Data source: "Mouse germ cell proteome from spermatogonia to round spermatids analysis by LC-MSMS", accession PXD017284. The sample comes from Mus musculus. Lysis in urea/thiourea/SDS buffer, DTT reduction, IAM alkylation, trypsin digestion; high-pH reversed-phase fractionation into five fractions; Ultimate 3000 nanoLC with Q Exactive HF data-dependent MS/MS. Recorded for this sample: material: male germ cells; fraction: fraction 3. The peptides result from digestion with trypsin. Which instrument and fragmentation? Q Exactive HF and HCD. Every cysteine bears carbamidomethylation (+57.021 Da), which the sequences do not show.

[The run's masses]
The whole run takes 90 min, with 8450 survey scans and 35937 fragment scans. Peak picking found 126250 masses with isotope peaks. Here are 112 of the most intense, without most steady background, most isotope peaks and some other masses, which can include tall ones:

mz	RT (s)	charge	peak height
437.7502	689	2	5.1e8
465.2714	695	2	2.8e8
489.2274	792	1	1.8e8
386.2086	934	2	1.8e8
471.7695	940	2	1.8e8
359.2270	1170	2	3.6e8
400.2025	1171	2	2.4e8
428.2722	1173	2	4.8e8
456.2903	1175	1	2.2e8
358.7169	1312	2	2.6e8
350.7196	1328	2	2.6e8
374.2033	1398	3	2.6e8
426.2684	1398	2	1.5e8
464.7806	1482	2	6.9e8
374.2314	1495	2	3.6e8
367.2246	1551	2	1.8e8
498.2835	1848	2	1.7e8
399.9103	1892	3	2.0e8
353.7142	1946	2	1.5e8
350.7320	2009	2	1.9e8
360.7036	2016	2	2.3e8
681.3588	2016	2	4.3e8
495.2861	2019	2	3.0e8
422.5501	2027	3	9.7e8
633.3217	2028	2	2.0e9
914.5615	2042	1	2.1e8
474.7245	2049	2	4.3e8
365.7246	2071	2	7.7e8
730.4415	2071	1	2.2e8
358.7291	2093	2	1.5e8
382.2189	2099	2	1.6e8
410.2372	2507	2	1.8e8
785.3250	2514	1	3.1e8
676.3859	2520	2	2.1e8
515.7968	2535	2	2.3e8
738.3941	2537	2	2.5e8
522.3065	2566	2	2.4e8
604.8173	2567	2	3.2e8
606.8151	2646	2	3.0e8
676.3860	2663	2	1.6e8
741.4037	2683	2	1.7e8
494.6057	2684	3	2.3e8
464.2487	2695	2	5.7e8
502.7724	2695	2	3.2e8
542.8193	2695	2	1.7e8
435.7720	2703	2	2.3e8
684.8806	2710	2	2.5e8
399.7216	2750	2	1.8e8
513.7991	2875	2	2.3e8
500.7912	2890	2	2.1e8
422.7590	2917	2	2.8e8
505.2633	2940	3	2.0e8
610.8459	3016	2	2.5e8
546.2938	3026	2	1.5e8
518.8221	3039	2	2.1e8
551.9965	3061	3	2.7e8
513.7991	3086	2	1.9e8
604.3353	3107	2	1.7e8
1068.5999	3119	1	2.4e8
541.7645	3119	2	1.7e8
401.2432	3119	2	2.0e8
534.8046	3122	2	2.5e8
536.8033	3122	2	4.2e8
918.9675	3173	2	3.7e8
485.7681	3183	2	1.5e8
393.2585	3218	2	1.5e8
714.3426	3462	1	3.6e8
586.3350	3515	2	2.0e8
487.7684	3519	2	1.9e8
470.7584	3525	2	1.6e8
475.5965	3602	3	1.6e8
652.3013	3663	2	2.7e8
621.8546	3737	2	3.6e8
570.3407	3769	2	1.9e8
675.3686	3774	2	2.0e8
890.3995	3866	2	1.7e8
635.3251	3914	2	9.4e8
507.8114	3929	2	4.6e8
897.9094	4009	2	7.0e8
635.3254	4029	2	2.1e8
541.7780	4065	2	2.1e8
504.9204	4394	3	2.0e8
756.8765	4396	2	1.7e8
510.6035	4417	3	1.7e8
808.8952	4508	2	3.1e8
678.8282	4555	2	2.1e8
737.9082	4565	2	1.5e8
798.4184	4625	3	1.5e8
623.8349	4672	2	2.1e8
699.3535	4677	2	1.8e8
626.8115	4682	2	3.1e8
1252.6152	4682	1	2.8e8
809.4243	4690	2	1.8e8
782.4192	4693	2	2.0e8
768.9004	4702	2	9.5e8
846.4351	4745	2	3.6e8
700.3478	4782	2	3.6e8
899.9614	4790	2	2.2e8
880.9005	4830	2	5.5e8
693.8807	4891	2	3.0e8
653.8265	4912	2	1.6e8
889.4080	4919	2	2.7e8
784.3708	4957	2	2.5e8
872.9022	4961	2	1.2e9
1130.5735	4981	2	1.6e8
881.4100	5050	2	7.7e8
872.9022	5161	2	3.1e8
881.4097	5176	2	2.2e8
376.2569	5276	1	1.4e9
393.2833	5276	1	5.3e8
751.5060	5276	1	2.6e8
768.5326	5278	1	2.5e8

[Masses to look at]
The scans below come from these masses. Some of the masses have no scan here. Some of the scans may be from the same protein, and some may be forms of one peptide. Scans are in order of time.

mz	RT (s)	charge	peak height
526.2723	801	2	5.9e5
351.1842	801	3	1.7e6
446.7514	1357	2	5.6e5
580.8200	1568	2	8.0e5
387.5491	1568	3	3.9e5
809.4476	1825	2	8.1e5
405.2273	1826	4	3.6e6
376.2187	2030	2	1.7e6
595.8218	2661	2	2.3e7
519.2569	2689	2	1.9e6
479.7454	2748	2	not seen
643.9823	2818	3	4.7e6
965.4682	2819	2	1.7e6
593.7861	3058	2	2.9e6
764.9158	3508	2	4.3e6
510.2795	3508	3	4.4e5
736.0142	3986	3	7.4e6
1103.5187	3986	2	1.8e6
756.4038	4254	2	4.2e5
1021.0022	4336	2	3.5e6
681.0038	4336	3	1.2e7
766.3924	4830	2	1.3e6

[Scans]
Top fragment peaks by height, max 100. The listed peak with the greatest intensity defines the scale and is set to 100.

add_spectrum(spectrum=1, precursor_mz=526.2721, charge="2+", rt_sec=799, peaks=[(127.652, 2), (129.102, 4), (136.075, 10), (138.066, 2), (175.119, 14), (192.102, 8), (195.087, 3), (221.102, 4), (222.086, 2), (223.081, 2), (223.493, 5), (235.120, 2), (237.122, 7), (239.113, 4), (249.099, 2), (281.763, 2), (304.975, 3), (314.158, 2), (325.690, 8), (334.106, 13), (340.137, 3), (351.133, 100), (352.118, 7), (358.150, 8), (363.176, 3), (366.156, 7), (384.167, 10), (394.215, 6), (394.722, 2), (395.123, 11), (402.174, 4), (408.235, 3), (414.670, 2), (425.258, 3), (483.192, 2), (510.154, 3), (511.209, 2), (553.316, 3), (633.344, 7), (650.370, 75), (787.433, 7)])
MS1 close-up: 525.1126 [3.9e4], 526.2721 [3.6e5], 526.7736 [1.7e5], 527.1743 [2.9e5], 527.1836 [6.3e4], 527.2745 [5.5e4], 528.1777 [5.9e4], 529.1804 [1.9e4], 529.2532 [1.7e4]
Candidates, best first: {"YTHPQHIR": "confident, 99%"}
From: Malonyl-CoA-acyl carrier protein transacylase, mitochondrial (Mcat, Q8R3F5)
Assignments: y1 +R = 175.119 | y3 +HI = 425.258 | y4 +Q = 553.316 | y5 +P = 650.370 | y5++ = 325.690 | y6 +H = 787.433 | y6++ = 394.215 | b3 +YTH = 402.174 | y3-NH3 = 408.235 | y5-NH3 = 633.344 | b3-H2O = 384.167 | a2 = 237.122 | internal TH-H2O = 221.102 | internal TH = 239.113 | internal HPQ = 363.176 | imm(Y) = 136.075

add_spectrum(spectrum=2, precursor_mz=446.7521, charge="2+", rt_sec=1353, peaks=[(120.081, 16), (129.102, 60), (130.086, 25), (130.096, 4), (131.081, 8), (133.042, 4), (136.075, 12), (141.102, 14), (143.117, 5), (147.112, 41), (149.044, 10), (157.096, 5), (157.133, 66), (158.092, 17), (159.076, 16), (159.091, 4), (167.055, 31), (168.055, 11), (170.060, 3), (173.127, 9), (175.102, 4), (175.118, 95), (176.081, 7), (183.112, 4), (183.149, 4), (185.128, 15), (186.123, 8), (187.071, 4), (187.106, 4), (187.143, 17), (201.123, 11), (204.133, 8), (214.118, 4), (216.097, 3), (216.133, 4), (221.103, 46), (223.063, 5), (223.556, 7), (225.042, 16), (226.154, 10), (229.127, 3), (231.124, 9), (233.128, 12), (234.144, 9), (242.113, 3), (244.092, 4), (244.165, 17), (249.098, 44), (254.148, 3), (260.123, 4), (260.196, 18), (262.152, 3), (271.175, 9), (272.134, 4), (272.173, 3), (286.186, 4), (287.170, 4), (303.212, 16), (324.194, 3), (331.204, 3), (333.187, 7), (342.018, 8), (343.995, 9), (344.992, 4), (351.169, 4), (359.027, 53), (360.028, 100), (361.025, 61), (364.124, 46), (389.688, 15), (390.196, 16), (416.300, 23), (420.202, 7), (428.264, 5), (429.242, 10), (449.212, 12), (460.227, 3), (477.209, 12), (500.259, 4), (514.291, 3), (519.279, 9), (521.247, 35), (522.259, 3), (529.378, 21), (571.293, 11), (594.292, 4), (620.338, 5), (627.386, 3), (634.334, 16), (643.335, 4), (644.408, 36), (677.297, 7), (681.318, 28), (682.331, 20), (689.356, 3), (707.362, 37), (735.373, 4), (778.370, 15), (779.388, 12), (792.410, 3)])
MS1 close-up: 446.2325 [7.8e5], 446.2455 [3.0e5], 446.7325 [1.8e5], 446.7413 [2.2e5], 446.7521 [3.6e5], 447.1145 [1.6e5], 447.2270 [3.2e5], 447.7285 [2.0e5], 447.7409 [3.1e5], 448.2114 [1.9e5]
Candidates, best first: {"(pyro)-QHDLLKR": "confident, 99%"}
From: Pericentriolar material 1 protein (Pcm1, Q9R0L6)
Assignments: y1 +R = 175.118 | y2 +K = 303.212 | y3 +L = 416.300 | y4 +L = 529.378 | y5 +D = 644.408 | b2 +(pyro)-QH = 249.098 | b3 +D = 364.124 | b4 +L = 477.209 | y1-NH3 = 158.092 | y2-NH3 = 286.186 | y5-NH3 = 627.386 | a2 = 221.103 | a4 = 449.212
Probably mixed in: TGTLTMNR (2+), giving b2 = 159.076 | b3 = 260.123 | y3 = 420.202 | y4 = 521.247 | y5 = 634.334

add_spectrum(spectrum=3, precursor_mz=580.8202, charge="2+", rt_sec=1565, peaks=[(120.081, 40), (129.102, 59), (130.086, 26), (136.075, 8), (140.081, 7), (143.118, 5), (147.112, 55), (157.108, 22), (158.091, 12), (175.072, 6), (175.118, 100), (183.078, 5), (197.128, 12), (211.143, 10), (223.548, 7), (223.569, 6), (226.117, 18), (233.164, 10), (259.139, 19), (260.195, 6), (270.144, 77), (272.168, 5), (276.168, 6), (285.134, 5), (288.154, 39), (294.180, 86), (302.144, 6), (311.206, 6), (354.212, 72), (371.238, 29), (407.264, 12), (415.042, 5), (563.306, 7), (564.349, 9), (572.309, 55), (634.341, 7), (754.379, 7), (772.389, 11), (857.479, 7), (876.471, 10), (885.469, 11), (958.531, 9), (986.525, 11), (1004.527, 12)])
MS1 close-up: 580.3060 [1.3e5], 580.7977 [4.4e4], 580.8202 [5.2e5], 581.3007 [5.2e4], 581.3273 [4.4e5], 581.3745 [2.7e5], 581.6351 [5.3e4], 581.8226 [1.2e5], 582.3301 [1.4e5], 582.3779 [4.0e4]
Candidates, best first: {"RQAESLSLTR": "confident, 99%"}
From: Pericentriolar material 1 protein (Pcm1, Q9R0L6)
Assignments: y1 +R = 175.118 | y2 +T = 276.168 | y8 = 876.471 | y9 +Q = 1004.527 | b7 = 772.389 | b8 +L = 885.469 | b9 +T = 986.525 | y1-H2O = 157.108 | y1-NH3 = 158.091 | y2-NH3 = 259.139 | y3-H2O = 371.238 | b7-H2O = 754.379 | a8 = 857.479 | a9 = 958.531 | precursor-NH3++ = 572.309 | internal SLS-H2O = 270.144 | internal SLS = 288.154

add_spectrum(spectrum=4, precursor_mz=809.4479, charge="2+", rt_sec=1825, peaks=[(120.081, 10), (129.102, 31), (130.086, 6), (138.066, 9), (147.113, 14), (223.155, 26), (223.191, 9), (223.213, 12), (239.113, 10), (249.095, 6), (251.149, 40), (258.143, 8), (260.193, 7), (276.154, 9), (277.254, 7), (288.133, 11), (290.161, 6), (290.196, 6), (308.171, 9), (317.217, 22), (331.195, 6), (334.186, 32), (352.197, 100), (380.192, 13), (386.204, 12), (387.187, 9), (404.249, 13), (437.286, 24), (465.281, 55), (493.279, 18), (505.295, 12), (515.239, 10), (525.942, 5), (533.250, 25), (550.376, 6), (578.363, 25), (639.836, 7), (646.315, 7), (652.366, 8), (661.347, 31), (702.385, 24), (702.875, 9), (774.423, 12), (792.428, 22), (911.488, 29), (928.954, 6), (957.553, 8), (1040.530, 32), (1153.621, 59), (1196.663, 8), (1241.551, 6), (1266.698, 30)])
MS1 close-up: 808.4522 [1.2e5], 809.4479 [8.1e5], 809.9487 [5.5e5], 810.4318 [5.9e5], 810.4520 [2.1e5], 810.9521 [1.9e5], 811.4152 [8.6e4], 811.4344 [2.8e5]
Candidates, best first: {"LTHLIEHLKEQEK": "confident, 99%"}
From: Pericentriolar material 1 protein (Pcm1, Q9R0L6)
Assignments: y1 +K = 147.113 | y2 +E = 276.154 | y4 +EQ = 533.250 | y5 +K = 661.347 | y6 +L = 774.423 | y7 +H = 911.488 | y8 +E = 1040.530 | y9 +I = 1153.621 | y10 +L = 1266.698 | y11++ +H = 702.385 | b3 +LTH = 352.197 | b4 +L = 465.281 | b5 +I = 578.363 | b8 +EHL = 957.553 | y1-H2O = 129.102 | y1-NH3 = 130.086 | y2-H2O = 258.143 | y3-H2O = 386.204 | y3-NH3 = 387.187 | y4-H2O = 515.239 | b3-H2O = 334.186 | b10-H2O = 1196.663 | a4 = 437.286 | internal HL-CO = 223.155 | internal TH = 239.113 | internal HL = 251.149 | internal IEH = 380.192

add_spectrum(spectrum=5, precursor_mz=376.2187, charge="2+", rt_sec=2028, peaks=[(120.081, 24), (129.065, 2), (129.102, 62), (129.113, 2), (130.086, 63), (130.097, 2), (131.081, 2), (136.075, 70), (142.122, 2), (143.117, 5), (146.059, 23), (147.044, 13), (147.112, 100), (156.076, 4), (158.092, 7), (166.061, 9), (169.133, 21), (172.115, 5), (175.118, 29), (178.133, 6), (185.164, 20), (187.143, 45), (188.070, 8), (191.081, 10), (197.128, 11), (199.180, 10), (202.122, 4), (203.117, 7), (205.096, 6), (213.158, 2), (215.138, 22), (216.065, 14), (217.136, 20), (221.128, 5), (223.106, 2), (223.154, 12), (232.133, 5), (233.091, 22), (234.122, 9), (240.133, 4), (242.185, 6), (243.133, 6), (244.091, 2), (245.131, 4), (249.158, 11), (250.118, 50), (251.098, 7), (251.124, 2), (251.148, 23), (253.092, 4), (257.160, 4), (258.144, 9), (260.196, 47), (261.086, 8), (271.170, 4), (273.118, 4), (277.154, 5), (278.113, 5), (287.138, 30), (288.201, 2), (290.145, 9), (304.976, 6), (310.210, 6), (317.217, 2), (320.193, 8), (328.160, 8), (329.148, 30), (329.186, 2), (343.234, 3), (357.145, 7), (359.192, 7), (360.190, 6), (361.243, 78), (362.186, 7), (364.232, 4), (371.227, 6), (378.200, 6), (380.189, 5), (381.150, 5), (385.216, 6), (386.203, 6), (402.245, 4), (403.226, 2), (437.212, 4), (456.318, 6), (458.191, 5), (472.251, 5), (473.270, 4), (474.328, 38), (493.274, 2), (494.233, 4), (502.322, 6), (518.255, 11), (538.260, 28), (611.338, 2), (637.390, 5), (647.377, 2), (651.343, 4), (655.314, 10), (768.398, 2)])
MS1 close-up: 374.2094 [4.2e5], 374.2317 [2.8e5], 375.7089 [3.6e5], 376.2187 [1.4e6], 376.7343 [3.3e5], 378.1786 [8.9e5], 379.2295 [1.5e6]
Candidates, best first: unidentified

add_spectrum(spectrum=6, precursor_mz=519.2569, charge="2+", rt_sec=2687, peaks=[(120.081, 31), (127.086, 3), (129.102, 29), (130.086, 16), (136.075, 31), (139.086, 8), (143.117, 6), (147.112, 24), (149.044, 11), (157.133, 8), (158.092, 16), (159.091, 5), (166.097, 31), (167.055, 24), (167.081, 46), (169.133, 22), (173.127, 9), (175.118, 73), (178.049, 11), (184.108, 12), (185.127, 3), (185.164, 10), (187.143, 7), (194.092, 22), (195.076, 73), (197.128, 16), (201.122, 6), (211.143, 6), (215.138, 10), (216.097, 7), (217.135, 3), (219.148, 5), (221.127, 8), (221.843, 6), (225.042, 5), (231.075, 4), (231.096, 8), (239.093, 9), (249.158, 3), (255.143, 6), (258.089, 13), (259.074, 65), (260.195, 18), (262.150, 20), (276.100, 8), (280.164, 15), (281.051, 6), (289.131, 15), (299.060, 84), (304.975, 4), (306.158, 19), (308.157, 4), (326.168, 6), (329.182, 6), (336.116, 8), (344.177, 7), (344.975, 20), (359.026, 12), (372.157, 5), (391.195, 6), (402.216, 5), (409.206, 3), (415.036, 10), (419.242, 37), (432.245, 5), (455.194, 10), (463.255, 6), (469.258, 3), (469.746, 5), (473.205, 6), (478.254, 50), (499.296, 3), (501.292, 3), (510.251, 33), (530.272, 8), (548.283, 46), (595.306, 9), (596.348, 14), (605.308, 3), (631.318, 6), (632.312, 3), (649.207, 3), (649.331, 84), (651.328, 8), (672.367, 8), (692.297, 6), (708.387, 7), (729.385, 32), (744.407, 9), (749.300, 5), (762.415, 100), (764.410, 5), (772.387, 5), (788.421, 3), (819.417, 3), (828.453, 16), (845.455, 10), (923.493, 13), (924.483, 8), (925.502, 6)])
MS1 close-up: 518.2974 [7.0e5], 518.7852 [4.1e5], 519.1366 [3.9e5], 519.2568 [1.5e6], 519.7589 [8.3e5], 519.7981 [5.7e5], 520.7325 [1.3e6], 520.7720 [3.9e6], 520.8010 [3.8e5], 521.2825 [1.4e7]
Candidates, best first: {"QM(ox)LTELMR": "confident, 99%"}
From: Pericentriolar material 1 protein (Pcm1, Q9R0L6)
Assignments: y1 +R = 175.118 | y2 +M = 306.158 | y3 +L = 419.242 | y4 +E = 548.283 | y5 +T = 649.331 | y6 +L = 762.415 | b2 +QM(ox) = 276.100 | y1-NH3 = 158.092 | y2-NH3 = 289.131 | y3-NH3 = 402.216 | y4-H2O = 530.272 | y5-H2O = 631.318 | y6-H2O = 744.407 | y7-CH4SO = 845.455 | b2-H2O = 258.089 | b2-NH3 = 259.074 | b3-NH3 = 372.157 | b4-NH3 = 473.205 | precursor-H2O++ = 510.251

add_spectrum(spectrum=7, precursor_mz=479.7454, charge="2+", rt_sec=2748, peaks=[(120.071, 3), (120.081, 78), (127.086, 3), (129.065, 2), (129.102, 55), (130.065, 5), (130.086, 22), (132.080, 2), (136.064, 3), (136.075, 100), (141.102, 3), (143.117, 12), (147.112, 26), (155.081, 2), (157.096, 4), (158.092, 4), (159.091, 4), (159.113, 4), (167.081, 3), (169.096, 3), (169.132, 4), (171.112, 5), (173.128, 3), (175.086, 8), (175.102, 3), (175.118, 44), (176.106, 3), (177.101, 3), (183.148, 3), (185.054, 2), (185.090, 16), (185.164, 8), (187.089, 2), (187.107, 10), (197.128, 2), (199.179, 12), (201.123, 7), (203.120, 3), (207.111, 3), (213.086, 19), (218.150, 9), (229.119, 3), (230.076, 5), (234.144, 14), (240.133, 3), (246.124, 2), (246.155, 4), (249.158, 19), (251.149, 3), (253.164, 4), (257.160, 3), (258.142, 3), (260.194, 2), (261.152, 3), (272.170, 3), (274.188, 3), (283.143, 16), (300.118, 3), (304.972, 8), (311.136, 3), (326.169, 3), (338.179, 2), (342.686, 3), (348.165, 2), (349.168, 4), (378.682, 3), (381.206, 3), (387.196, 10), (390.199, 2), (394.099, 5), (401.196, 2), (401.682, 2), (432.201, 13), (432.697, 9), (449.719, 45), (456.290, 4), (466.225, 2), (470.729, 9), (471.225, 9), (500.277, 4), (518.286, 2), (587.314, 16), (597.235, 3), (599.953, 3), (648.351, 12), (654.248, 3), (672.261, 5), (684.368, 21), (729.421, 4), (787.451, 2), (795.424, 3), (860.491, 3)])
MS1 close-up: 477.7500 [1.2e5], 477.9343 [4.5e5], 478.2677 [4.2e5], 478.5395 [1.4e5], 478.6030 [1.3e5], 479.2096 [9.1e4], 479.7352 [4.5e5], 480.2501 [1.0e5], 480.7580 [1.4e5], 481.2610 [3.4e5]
Candidates, best first: {"YFSVIDSK": "fairly confident, 90%"}
From: Protein adenylyltransferase FICD (Ficd, Q8BIX9)
Assignments: y1 +K = 147.112 | y2 +S = 234.144 | y3 +D = 349.168 | y6 +SVI = 648.351 | y7 +F = 795.424 | b2 +YF = 311.136 | y1-H2O = 129.102 | y1-NH3 = 130.086 | a2 = 283.143 | precursor-NH3++ = 471.225 | imm(F) = 120.081 | imm(Y) = 136.075

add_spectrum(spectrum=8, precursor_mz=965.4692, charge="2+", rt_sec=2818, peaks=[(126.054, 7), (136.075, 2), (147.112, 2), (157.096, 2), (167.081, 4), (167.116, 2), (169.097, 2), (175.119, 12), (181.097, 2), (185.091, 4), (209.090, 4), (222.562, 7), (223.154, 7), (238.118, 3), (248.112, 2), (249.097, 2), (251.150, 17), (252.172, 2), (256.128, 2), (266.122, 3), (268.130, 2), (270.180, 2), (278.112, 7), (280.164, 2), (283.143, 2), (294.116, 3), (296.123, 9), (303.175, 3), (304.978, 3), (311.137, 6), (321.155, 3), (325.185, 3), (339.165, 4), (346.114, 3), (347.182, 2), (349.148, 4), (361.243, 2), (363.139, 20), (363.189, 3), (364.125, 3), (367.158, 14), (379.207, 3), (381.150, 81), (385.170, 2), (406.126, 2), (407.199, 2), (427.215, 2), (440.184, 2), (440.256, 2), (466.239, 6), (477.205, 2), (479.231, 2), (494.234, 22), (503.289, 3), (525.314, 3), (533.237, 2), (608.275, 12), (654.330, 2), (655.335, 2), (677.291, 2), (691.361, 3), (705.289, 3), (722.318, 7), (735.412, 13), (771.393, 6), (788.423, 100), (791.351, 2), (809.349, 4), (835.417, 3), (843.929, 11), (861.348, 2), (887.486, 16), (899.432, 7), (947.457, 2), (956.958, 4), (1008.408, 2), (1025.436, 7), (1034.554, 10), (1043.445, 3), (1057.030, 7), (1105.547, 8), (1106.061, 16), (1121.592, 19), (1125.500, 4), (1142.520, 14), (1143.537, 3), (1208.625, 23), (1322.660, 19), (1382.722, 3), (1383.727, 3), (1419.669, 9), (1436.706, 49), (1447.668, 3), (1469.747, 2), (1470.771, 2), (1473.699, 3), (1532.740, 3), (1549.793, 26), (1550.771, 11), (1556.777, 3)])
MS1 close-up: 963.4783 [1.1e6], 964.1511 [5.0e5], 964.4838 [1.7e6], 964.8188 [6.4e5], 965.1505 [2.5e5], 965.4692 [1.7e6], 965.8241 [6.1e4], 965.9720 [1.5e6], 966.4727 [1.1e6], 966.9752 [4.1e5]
Candidates, best first: {"DQHLNNSSFVPSTSLQR": "confident, 99%"}
From: Pericentriolar material 1 protein (Pcm1, Q9R0L6)
Assignments: y1 +R = 175.119 | y2 +Q = 303.175 | y4 +SL = 503.289 | y6 +ST = 691.361 | y7 +P = 788.423 | y8 +V = 887.486 | y9 +F = 1034.554 | y10 +S = 1121.592 | y11 +S = 1208.625 | y12 +N = 1322.660 | y13 +N = 1436.706 | y14 +L = 1549.793 | y15++ +H = 843.929 | b3 +DQH = 381.150 | b4 +L = 494.234 | b5 +N = 608.275 | b6 +N = 722.318 | b7 +S = 809.349 | b9 +SF = 1043.445 | b10 +V = 1142.520 | y7-NH3 = 771.393 | y13-NH3 = 1419.669 | y15-NH3++ = 835.417 | y16-NH3++ = 899.432 | b3-H2O = 363.139 | b3-NH3 = 364.125 | b4-NH3 = 477.205 | b6-NH3 = 705.289 | b8-NH3++ = 440.184 | b9-H2O = 1025.436 | b10-NH3 = 1125.500 | a4 = 466.239 | precursor-NH3++ = 956.958 | internal PS-CO = 157.096 | internal PS-H2O = 167.081 | internal PS = 185.091 | internal HL-CO = 223.154 | internal HL = 251.150 | internal QH = 266.122 | internal QHL = 379.207 | internal HLNN = 479.231

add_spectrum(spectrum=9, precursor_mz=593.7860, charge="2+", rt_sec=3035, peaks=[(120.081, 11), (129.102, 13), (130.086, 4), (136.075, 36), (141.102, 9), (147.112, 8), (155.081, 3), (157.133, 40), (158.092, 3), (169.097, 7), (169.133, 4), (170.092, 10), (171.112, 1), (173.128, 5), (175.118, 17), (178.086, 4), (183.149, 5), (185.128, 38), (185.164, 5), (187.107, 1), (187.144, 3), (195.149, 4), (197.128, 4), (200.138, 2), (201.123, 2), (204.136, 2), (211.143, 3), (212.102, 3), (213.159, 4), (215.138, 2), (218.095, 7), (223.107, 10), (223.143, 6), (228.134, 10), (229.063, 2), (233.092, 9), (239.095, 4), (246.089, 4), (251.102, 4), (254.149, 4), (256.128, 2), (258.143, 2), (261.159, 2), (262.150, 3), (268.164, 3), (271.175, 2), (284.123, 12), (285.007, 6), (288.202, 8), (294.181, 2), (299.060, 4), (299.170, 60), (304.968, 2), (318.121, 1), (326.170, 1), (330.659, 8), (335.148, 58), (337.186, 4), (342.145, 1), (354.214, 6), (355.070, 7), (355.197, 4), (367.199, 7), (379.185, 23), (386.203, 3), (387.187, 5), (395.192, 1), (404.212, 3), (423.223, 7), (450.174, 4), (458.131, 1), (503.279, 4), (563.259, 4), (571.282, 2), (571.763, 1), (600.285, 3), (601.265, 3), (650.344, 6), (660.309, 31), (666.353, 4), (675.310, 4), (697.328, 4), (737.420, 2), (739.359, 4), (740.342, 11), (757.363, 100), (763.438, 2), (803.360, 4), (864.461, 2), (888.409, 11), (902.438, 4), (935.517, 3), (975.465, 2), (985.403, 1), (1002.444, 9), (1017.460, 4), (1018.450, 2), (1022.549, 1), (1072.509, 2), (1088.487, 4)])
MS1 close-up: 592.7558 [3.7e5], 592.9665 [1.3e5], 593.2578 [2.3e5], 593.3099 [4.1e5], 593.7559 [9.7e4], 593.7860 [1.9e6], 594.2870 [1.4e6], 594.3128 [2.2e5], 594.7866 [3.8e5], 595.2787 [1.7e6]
Candidates, best first: {"ALNMPPLDCR": "confident, 99%"}
From: Pericentriolar material 1 protein (Pcm1, Q9R0L6)
Assignments: y1 +R = 175.118 | y2 +C = 335.148 | y3 +D = 450.174 | y4 +L = 563.259 | y5 +P = 660.309 | y5++ = 330.659 | y6 +P = 757.363 | y6++ = 379.185 | y7 +M = 888.409 | y8 +N = 1002.444 | b2 +AL = 185.128 | b3 +N = 299.170 | y1-NH3 = 158.092 | y2-NH3 = 318.121 | y6-H2O = 739.359 | y6-NH3 = 740.342 | a2 = 157.133 | a3 = 271.175 | internal PL-CO = 183.149 | internal LN-CO = 200.138 | internal PL = 211.143 | internal NM-CO = 218.095 | internal LN = 228.134 | internal NM = 246.089 | internal PLD = 326.170 | internal PPLD = 423.223

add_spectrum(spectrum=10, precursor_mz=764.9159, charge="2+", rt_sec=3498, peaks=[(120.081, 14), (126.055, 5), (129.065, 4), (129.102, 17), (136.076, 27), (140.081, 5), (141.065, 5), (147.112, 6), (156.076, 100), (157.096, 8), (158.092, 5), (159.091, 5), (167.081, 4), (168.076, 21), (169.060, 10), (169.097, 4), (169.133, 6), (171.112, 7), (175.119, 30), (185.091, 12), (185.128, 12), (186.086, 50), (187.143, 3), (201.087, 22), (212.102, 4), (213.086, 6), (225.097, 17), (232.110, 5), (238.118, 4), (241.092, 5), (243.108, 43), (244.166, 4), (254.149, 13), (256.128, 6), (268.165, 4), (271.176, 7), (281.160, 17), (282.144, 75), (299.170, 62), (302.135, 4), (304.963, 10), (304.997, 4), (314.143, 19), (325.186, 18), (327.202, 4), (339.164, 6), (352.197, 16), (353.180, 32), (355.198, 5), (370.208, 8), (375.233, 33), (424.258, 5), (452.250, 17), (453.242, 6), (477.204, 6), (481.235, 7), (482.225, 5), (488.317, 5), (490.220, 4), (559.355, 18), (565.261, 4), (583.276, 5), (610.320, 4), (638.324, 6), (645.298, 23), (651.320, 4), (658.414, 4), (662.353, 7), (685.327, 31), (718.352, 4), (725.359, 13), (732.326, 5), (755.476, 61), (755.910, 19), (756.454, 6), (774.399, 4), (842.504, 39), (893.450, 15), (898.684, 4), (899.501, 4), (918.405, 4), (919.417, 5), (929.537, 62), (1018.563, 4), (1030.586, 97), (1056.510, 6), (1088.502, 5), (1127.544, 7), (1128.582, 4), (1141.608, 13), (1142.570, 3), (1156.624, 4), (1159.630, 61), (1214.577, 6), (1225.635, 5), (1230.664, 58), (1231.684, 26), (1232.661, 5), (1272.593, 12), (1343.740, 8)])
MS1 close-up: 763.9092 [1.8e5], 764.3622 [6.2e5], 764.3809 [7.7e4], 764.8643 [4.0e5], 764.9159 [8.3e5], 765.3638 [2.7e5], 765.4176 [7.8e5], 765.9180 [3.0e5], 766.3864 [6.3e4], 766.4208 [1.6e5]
Candidates, best first: {"QGLAETSSPVAISLR": "confident, 99%"}
From: Pericentriolar material 1 protein (Pcm1, Q9R0L6)
Assignments: y1 +R = 175.119 | y3 +SL = 375.233 | y4 +I = 488.317 | y5 +A = 559.355 | y7 +PV = 755.476 | y8 +S = 842.504 | y9 +S = 929.537 | y10 +T = 1030.586 | y11 +E = 1159.630 | y12 +A = 1230.664 | y13 +L = 1343.740 | b2 +QG = 186.086 | b3 +L = 299.170 | b4 +A = 370.208 | y11-H2O = 1141.608 | b2-H2O = 168.076 | b2-NH3 = 169.060 | b3-H2O = 281.160 | b3-NH3 = 282.144 | b4-H2O = 352.197 | b4-NH3 = 353.180 | b5-H2O = 481.235 | b5-NH3 = 482.225 | b6-NH3 = 583.276 | a2 = 158.092 | a3 = 271.176 | precursor-H2O++ = 755.910 | internal SP-CO = 157.096 | internal SP-H2O = 167.081 | internal GL = 171.112 | internal SP = 185.091 | internal LA = 185.128 | internal AE = 201.087 | internal PVA = 268.165 | internal AET = 302.135 | internal SPVA = 355.198
Probably mixed in: ASPPSGLWSPAYASH (2+), giving y1 = 156.076 | y2 = 243.108 | b3 = 256.128 | y3 = 314.143 | b7 = 610.320 | y6 = 645.298 | y7 = 732.326 | y8 = 918.405 | b12 = 1214.577 | y12 = 1272.593

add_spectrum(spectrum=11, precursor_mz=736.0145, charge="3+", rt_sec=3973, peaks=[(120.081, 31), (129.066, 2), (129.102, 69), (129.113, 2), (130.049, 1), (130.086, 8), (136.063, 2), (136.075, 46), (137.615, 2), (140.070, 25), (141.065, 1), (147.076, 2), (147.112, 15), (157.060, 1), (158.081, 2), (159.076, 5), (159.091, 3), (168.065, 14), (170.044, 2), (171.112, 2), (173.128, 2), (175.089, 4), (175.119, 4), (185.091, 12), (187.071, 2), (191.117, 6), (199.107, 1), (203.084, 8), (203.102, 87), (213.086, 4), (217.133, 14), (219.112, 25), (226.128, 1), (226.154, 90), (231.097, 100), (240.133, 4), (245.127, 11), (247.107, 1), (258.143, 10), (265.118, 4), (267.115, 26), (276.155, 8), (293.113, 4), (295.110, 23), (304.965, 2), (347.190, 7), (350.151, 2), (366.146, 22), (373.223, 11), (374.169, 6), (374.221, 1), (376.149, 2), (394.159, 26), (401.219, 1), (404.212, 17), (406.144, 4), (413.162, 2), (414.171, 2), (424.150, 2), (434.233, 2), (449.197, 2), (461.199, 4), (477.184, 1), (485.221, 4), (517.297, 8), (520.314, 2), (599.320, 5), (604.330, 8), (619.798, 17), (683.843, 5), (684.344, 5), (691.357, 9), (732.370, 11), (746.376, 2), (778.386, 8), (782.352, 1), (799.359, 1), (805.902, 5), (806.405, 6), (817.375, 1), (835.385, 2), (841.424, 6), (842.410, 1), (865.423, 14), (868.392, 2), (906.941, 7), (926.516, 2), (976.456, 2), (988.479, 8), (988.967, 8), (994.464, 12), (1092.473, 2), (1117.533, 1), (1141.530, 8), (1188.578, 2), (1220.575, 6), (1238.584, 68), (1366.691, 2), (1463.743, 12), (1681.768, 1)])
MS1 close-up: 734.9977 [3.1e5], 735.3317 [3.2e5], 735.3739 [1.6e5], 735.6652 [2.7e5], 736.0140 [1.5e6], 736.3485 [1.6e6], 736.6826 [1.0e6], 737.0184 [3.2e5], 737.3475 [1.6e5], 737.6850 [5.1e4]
Candidates, best first: {"TEYMAFPKPFESSSSLGAEK": "confident, 99%"}
From: Pericentriolar material 1 protein (Pcm1, Q9R0L6)
Assignments: y1 +K = 147.112 | y2 +E = 276.155 | y3 +A = 347.190 | y4 +G = 404.212 | y5 +L = 517.297 | y6 +S = 604.330 | y7 +S = 691.357 | y8 +S = 778.386 | y9 +S = 865.423 | y10 +E = 994.464 | y11 +F = 1141.530 | y12 +P = 1238.584 | y12++ = 619.798 | y13 +K = 1366.691 | y13++ = 683.843 | y14 +P = 1463.743 | y14++ = 732.370 | y15++ +F = 805.902 | y16++ +A = 841.424 | y17++ +M = 906.941 | y18++ +Y = 988.479 | b2 +TE = 231.097 | b3 +Y = 394.159 | y1-H2O = 129.102 | y1-NH3 = 130.086 | y2-H2O = 258.143 | y10-H2O = 976.456 | y12-H2O = 1220.575 | b2-H2O = 213.086 | b3-H2O = 376.149 | a2 = 203.102 | internal GA = 129.066 | internal LG = 171.112 | internal MA-CO = 175.089 | internal AF-CO = 191.117 | internal MA = 203.084 | internal FP-CO = 217.133 | internal AF = 219.112 | internal PK = 226.154 | internal FP = 245.127 | internal EY-CO = 265.118 | internal YM-CO = 267.115 | internal EY = 293.113 | internal YM = 295.110 | internal MAF = 350.151 | internal YMA = 366.146 | internal FPK = 373.223 | internal PFE = 374.169 | internal EYM-H2O = 406.144 | internal EYM = 424.150 | internal PFES = 461.199 | internal PKPFE = 599.320 | imm(F) = 120.081 | imm(Y) = 136.075 | y13++ isotope = 684.344 | y15++ isotope = 806.405

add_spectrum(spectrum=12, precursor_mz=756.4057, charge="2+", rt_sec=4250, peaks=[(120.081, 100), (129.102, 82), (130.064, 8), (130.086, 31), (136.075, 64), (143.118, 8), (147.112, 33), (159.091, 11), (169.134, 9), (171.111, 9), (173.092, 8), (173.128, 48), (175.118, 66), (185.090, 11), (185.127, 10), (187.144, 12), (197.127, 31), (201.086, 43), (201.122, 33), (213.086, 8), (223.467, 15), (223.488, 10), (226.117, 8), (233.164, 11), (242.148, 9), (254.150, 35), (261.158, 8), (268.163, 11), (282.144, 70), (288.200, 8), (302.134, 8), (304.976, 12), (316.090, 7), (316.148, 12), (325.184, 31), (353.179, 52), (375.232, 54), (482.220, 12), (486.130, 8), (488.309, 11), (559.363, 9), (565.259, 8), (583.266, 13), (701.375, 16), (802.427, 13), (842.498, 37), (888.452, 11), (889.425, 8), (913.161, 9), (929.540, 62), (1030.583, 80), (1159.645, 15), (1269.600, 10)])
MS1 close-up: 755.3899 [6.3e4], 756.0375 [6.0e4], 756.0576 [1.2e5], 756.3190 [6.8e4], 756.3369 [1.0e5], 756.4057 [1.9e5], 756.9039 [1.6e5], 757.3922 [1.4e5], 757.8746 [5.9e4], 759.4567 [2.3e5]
Relative to scan 10, this peptide measures about 17.02 Da lighter. The peaks in common include that scan's y1, y3, y4, y5, y8, y9, y10 and y11. Moved by the same mass: scan 10's b3 to 282.144, b4 to 353.179.
Candidates, best first: {"(pyro)-QGLAETSSPVAISLR": "confident, 99%"}
From: Pericentriolar material 1 protein (Pcm1, Q9R0L6)
Assignments: y1 +R = 175.118 | y2 +L = 288.200 | y3 +S = 375.232 | y4 +I = 488.309 | y5 +A = 559.363 | y8 +SPV = 842.498 | y9 +S = 929.540 | y10 +T = 1030.583 | y11 +E = 1159.645 | b3 +(pyro)-QGL = 282.144 | b4 +A = 353.179 | b5 +E = 482.220 | b6 +T = 583.266 | b6-H2O = 565.259 | a3 = 254.150 | a4 = 325.184 | internal GLA = 242.148 | internal PVA = 268.163 | internal AET = 302.134

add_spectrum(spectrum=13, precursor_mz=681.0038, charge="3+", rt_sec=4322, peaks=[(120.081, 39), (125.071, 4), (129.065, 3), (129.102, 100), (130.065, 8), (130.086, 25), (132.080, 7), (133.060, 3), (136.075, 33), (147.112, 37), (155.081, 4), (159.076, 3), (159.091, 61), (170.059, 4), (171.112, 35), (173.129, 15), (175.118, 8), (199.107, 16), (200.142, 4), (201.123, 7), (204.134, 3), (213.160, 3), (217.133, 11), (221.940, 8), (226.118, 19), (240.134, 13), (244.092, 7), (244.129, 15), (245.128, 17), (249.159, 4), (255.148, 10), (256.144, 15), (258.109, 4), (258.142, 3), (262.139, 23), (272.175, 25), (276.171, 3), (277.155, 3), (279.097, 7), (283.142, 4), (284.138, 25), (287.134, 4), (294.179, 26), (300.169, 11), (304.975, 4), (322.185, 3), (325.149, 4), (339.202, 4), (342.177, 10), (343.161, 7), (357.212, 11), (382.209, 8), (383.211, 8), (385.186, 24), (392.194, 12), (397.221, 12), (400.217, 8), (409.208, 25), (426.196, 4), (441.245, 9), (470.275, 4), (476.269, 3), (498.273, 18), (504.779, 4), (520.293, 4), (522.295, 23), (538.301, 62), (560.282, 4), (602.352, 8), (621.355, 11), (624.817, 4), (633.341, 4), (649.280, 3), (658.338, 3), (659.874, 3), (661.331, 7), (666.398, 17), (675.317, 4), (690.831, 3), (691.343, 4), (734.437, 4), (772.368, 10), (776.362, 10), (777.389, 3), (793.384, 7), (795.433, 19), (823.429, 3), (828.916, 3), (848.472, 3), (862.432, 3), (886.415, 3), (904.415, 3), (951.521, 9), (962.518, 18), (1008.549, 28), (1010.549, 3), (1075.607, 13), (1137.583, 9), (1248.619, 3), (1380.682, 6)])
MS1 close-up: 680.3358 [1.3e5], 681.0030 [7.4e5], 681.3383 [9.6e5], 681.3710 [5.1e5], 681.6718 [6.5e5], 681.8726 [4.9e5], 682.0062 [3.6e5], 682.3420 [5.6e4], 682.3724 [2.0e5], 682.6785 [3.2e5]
Candidates, best first: {"TPWLYDQEGGVEKPFFK": "confident, 99%"}
From: Pericentriolar material 1 protein (Pcm1, Q9R0L6)
Assignments: y1 +K = 147.112 | y2 +F = 294.179 | y3 +F = 441.245 | y4 +P = 538.301 | y5 +K = 666.398 | y6 +E = 795.433 | y8 +GV = 951.521 | y8++ = 476.269 | y9 +G = 1008.549 | y9++ = 504.779 | y10 +E = 1137.583 | y11++ +Q = 633.341 | y12 +D = 1380.682 | y12++ = 690.831 | y13++ +Y = 772.368 | y14++ +L = 828.916 | b2 +TP = 199.107 | b3 +W = 385.186 | b4 +L = 498.273 | b5 +Y = 661.331 | b6 +D = 776.362 | b7 +Q = 904.415 | y1-H2O = 129.102 | y1-NH3 = 130.086 | y2-H2O = 276.171 | y2-NH3 = 277.155 | y4-H2O = 520.293 | y11-NH3 = 1248.619 | y11-NH3++ = 624.817 | b7-H2O = 886.415 | a2 = 171.112 | a4 = 470.275 | internal PF-CO = 217.133 | internal EK-H2O = 240.134 | internal DQ = 244.092 | internal PF = 245.128 | internal PW-CO = 256.144 | internal QE = 258.109 | internal EK = 258.142 | internal WL-CO = 272.175 | internal YD = 279.097 | internal PW = 284.138 | internal WL = 300.169 | internal VEK-H2O = 339.202 | internal EGGV = 343.161 | internal VEK = 357.212 | internal PFF = 392.194 | internal PWL = 397.221 | internal PWLY = 560.282 | imm(F) = 120.081 | imm(Y) = 136.075 | imm(W) = 159.091

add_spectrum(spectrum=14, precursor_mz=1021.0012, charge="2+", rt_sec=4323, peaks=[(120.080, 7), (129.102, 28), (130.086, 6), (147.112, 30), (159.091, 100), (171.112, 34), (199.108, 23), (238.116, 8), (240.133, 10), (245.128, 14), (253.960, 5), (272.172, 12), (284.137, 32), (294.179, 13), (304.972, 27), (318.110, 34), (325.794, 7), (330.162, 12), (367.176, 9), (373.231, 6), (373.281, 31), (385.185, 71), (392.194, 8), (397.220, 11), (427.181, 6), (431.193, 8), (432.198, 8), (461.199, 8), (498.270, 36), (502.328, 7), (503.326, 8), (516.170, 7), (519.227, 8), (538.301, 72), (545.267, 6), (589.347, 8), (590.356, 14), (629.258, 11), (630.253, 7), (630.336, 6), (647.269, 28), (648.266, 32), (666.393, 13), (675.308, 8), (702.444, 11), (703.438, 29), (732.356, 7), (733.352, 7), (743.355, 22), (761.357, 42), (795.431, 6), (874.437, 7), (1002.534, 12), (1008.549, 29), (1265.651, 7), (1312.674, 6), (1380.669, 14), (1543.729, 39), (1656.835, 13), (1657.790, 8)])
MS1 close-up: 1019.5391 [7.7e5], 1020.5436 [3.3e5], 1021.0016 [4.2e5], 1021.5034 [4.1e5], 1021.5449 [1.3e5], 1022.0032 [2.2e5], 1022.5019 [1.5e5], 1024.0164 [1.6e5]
Same neutral mass as scan 13, at another charge and at about the same time. Shared peaks include that scan's b4, y1, y2, y4, y5, y6, y9 and y12.
Candidates, best first: {"TPWLYDQEGGVEKPFFK": "confident, 99%"}
From: Pericentriolar material 1 protein (Pcm1, Q9R0L6)
Assignments: y1 +K = 147.112 | y2 +F = 294.179 | y4 +PF = 538.301 | y5 +K = 666.393 | y6 +E = 795.431 | y9 +GGV = 1008.549 | y11 +QE = 1265.651 | y12 +D = 1380.669 | y13 +Y = 1543.729 | y14 +L = 1656.835 | b2 +TP = 199.108 | b3 +W = 385.185 | b4 +L = 498.270 | y1-H2O = 129.102 | y1-NH3 = 130.086 | b3-H2O = 367.176 | b13-H2O++ = 743.355 | a2 = 171.112 | internal PF = 245.128 | internal PW = 284.137 | internal PFF = 392.194 | internal PWL = 397.220 | internal PWLYD = 675.308 | imm(F) = 120.080 | imm(W) = 159.091

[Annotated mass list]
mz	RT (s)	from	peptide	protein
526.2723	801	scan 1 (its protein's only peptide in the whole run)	YTHPQHIR	Mcat (rests on one peptide)
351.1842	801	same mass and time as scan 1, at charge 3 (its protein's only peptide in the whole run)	YTHPQHIR	Mcat (rests on one peptide)
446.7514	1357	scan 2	(pyro)-QHDLLKR	Pcm1
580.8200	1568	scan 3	RQAESLSLTR	Pcm1
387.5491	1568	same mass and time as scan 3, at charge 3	RQAESLSLTR	Pcm1
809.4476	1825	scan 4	LTHLIEHLKEQEK	Pcm1
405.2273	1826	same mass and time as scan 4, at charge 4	LTHLIEHLKEQEK	Pcm1
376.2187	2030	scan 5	unknown	-
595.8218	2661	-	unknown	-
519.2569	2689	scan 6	QM(ox)LTELMR	Pcm1
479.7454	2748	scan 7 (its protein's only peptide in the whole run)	YFSVIDSK	Ficd (rests on one peptide)
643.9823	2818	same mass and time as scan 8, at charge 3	DQHLNNSSFVPSTSLQR	Pcm1
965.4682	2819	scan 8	DQHLNNSSFVPSTSLQR	Pcm1
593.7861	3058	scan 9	ALNMPPLDCR	Pcm1
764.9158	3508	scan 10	QGLAETSSPVAISLR	Pcm1
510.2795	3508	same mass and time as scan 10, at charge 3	QGLAETSSPVAISLR	Pcm1
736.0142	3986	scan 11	TEYMAFPKPFESSSSLGAEK	Pcm1
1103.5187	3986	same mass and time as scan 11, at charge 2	TEYMAFPKPFESSSSLGAEK	Pcm1
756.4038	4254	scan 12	(pyro)-QGLAETSSPVAISLR	Pcm1
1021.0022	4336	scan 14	TPWLYDQEGGVEKPFFK	Pcm1
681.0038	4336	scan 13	TPWLYDQEGGVEKPFFK	Pcm1
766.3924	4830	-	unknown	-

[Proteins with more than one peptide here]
- Scans 2, 3, 4, 6, 8, 9, 10, 11, 12, 13 and 14: 9 peptides of Pericentriolar material 1 protein (Pcm1, Q9R0L6). These scans cover residues 239-251, 279-285, 366-375, 422-438, 599-608, 852-866, 1074-1081, 1171-1190 and 1206-1222 of its 2025 residues.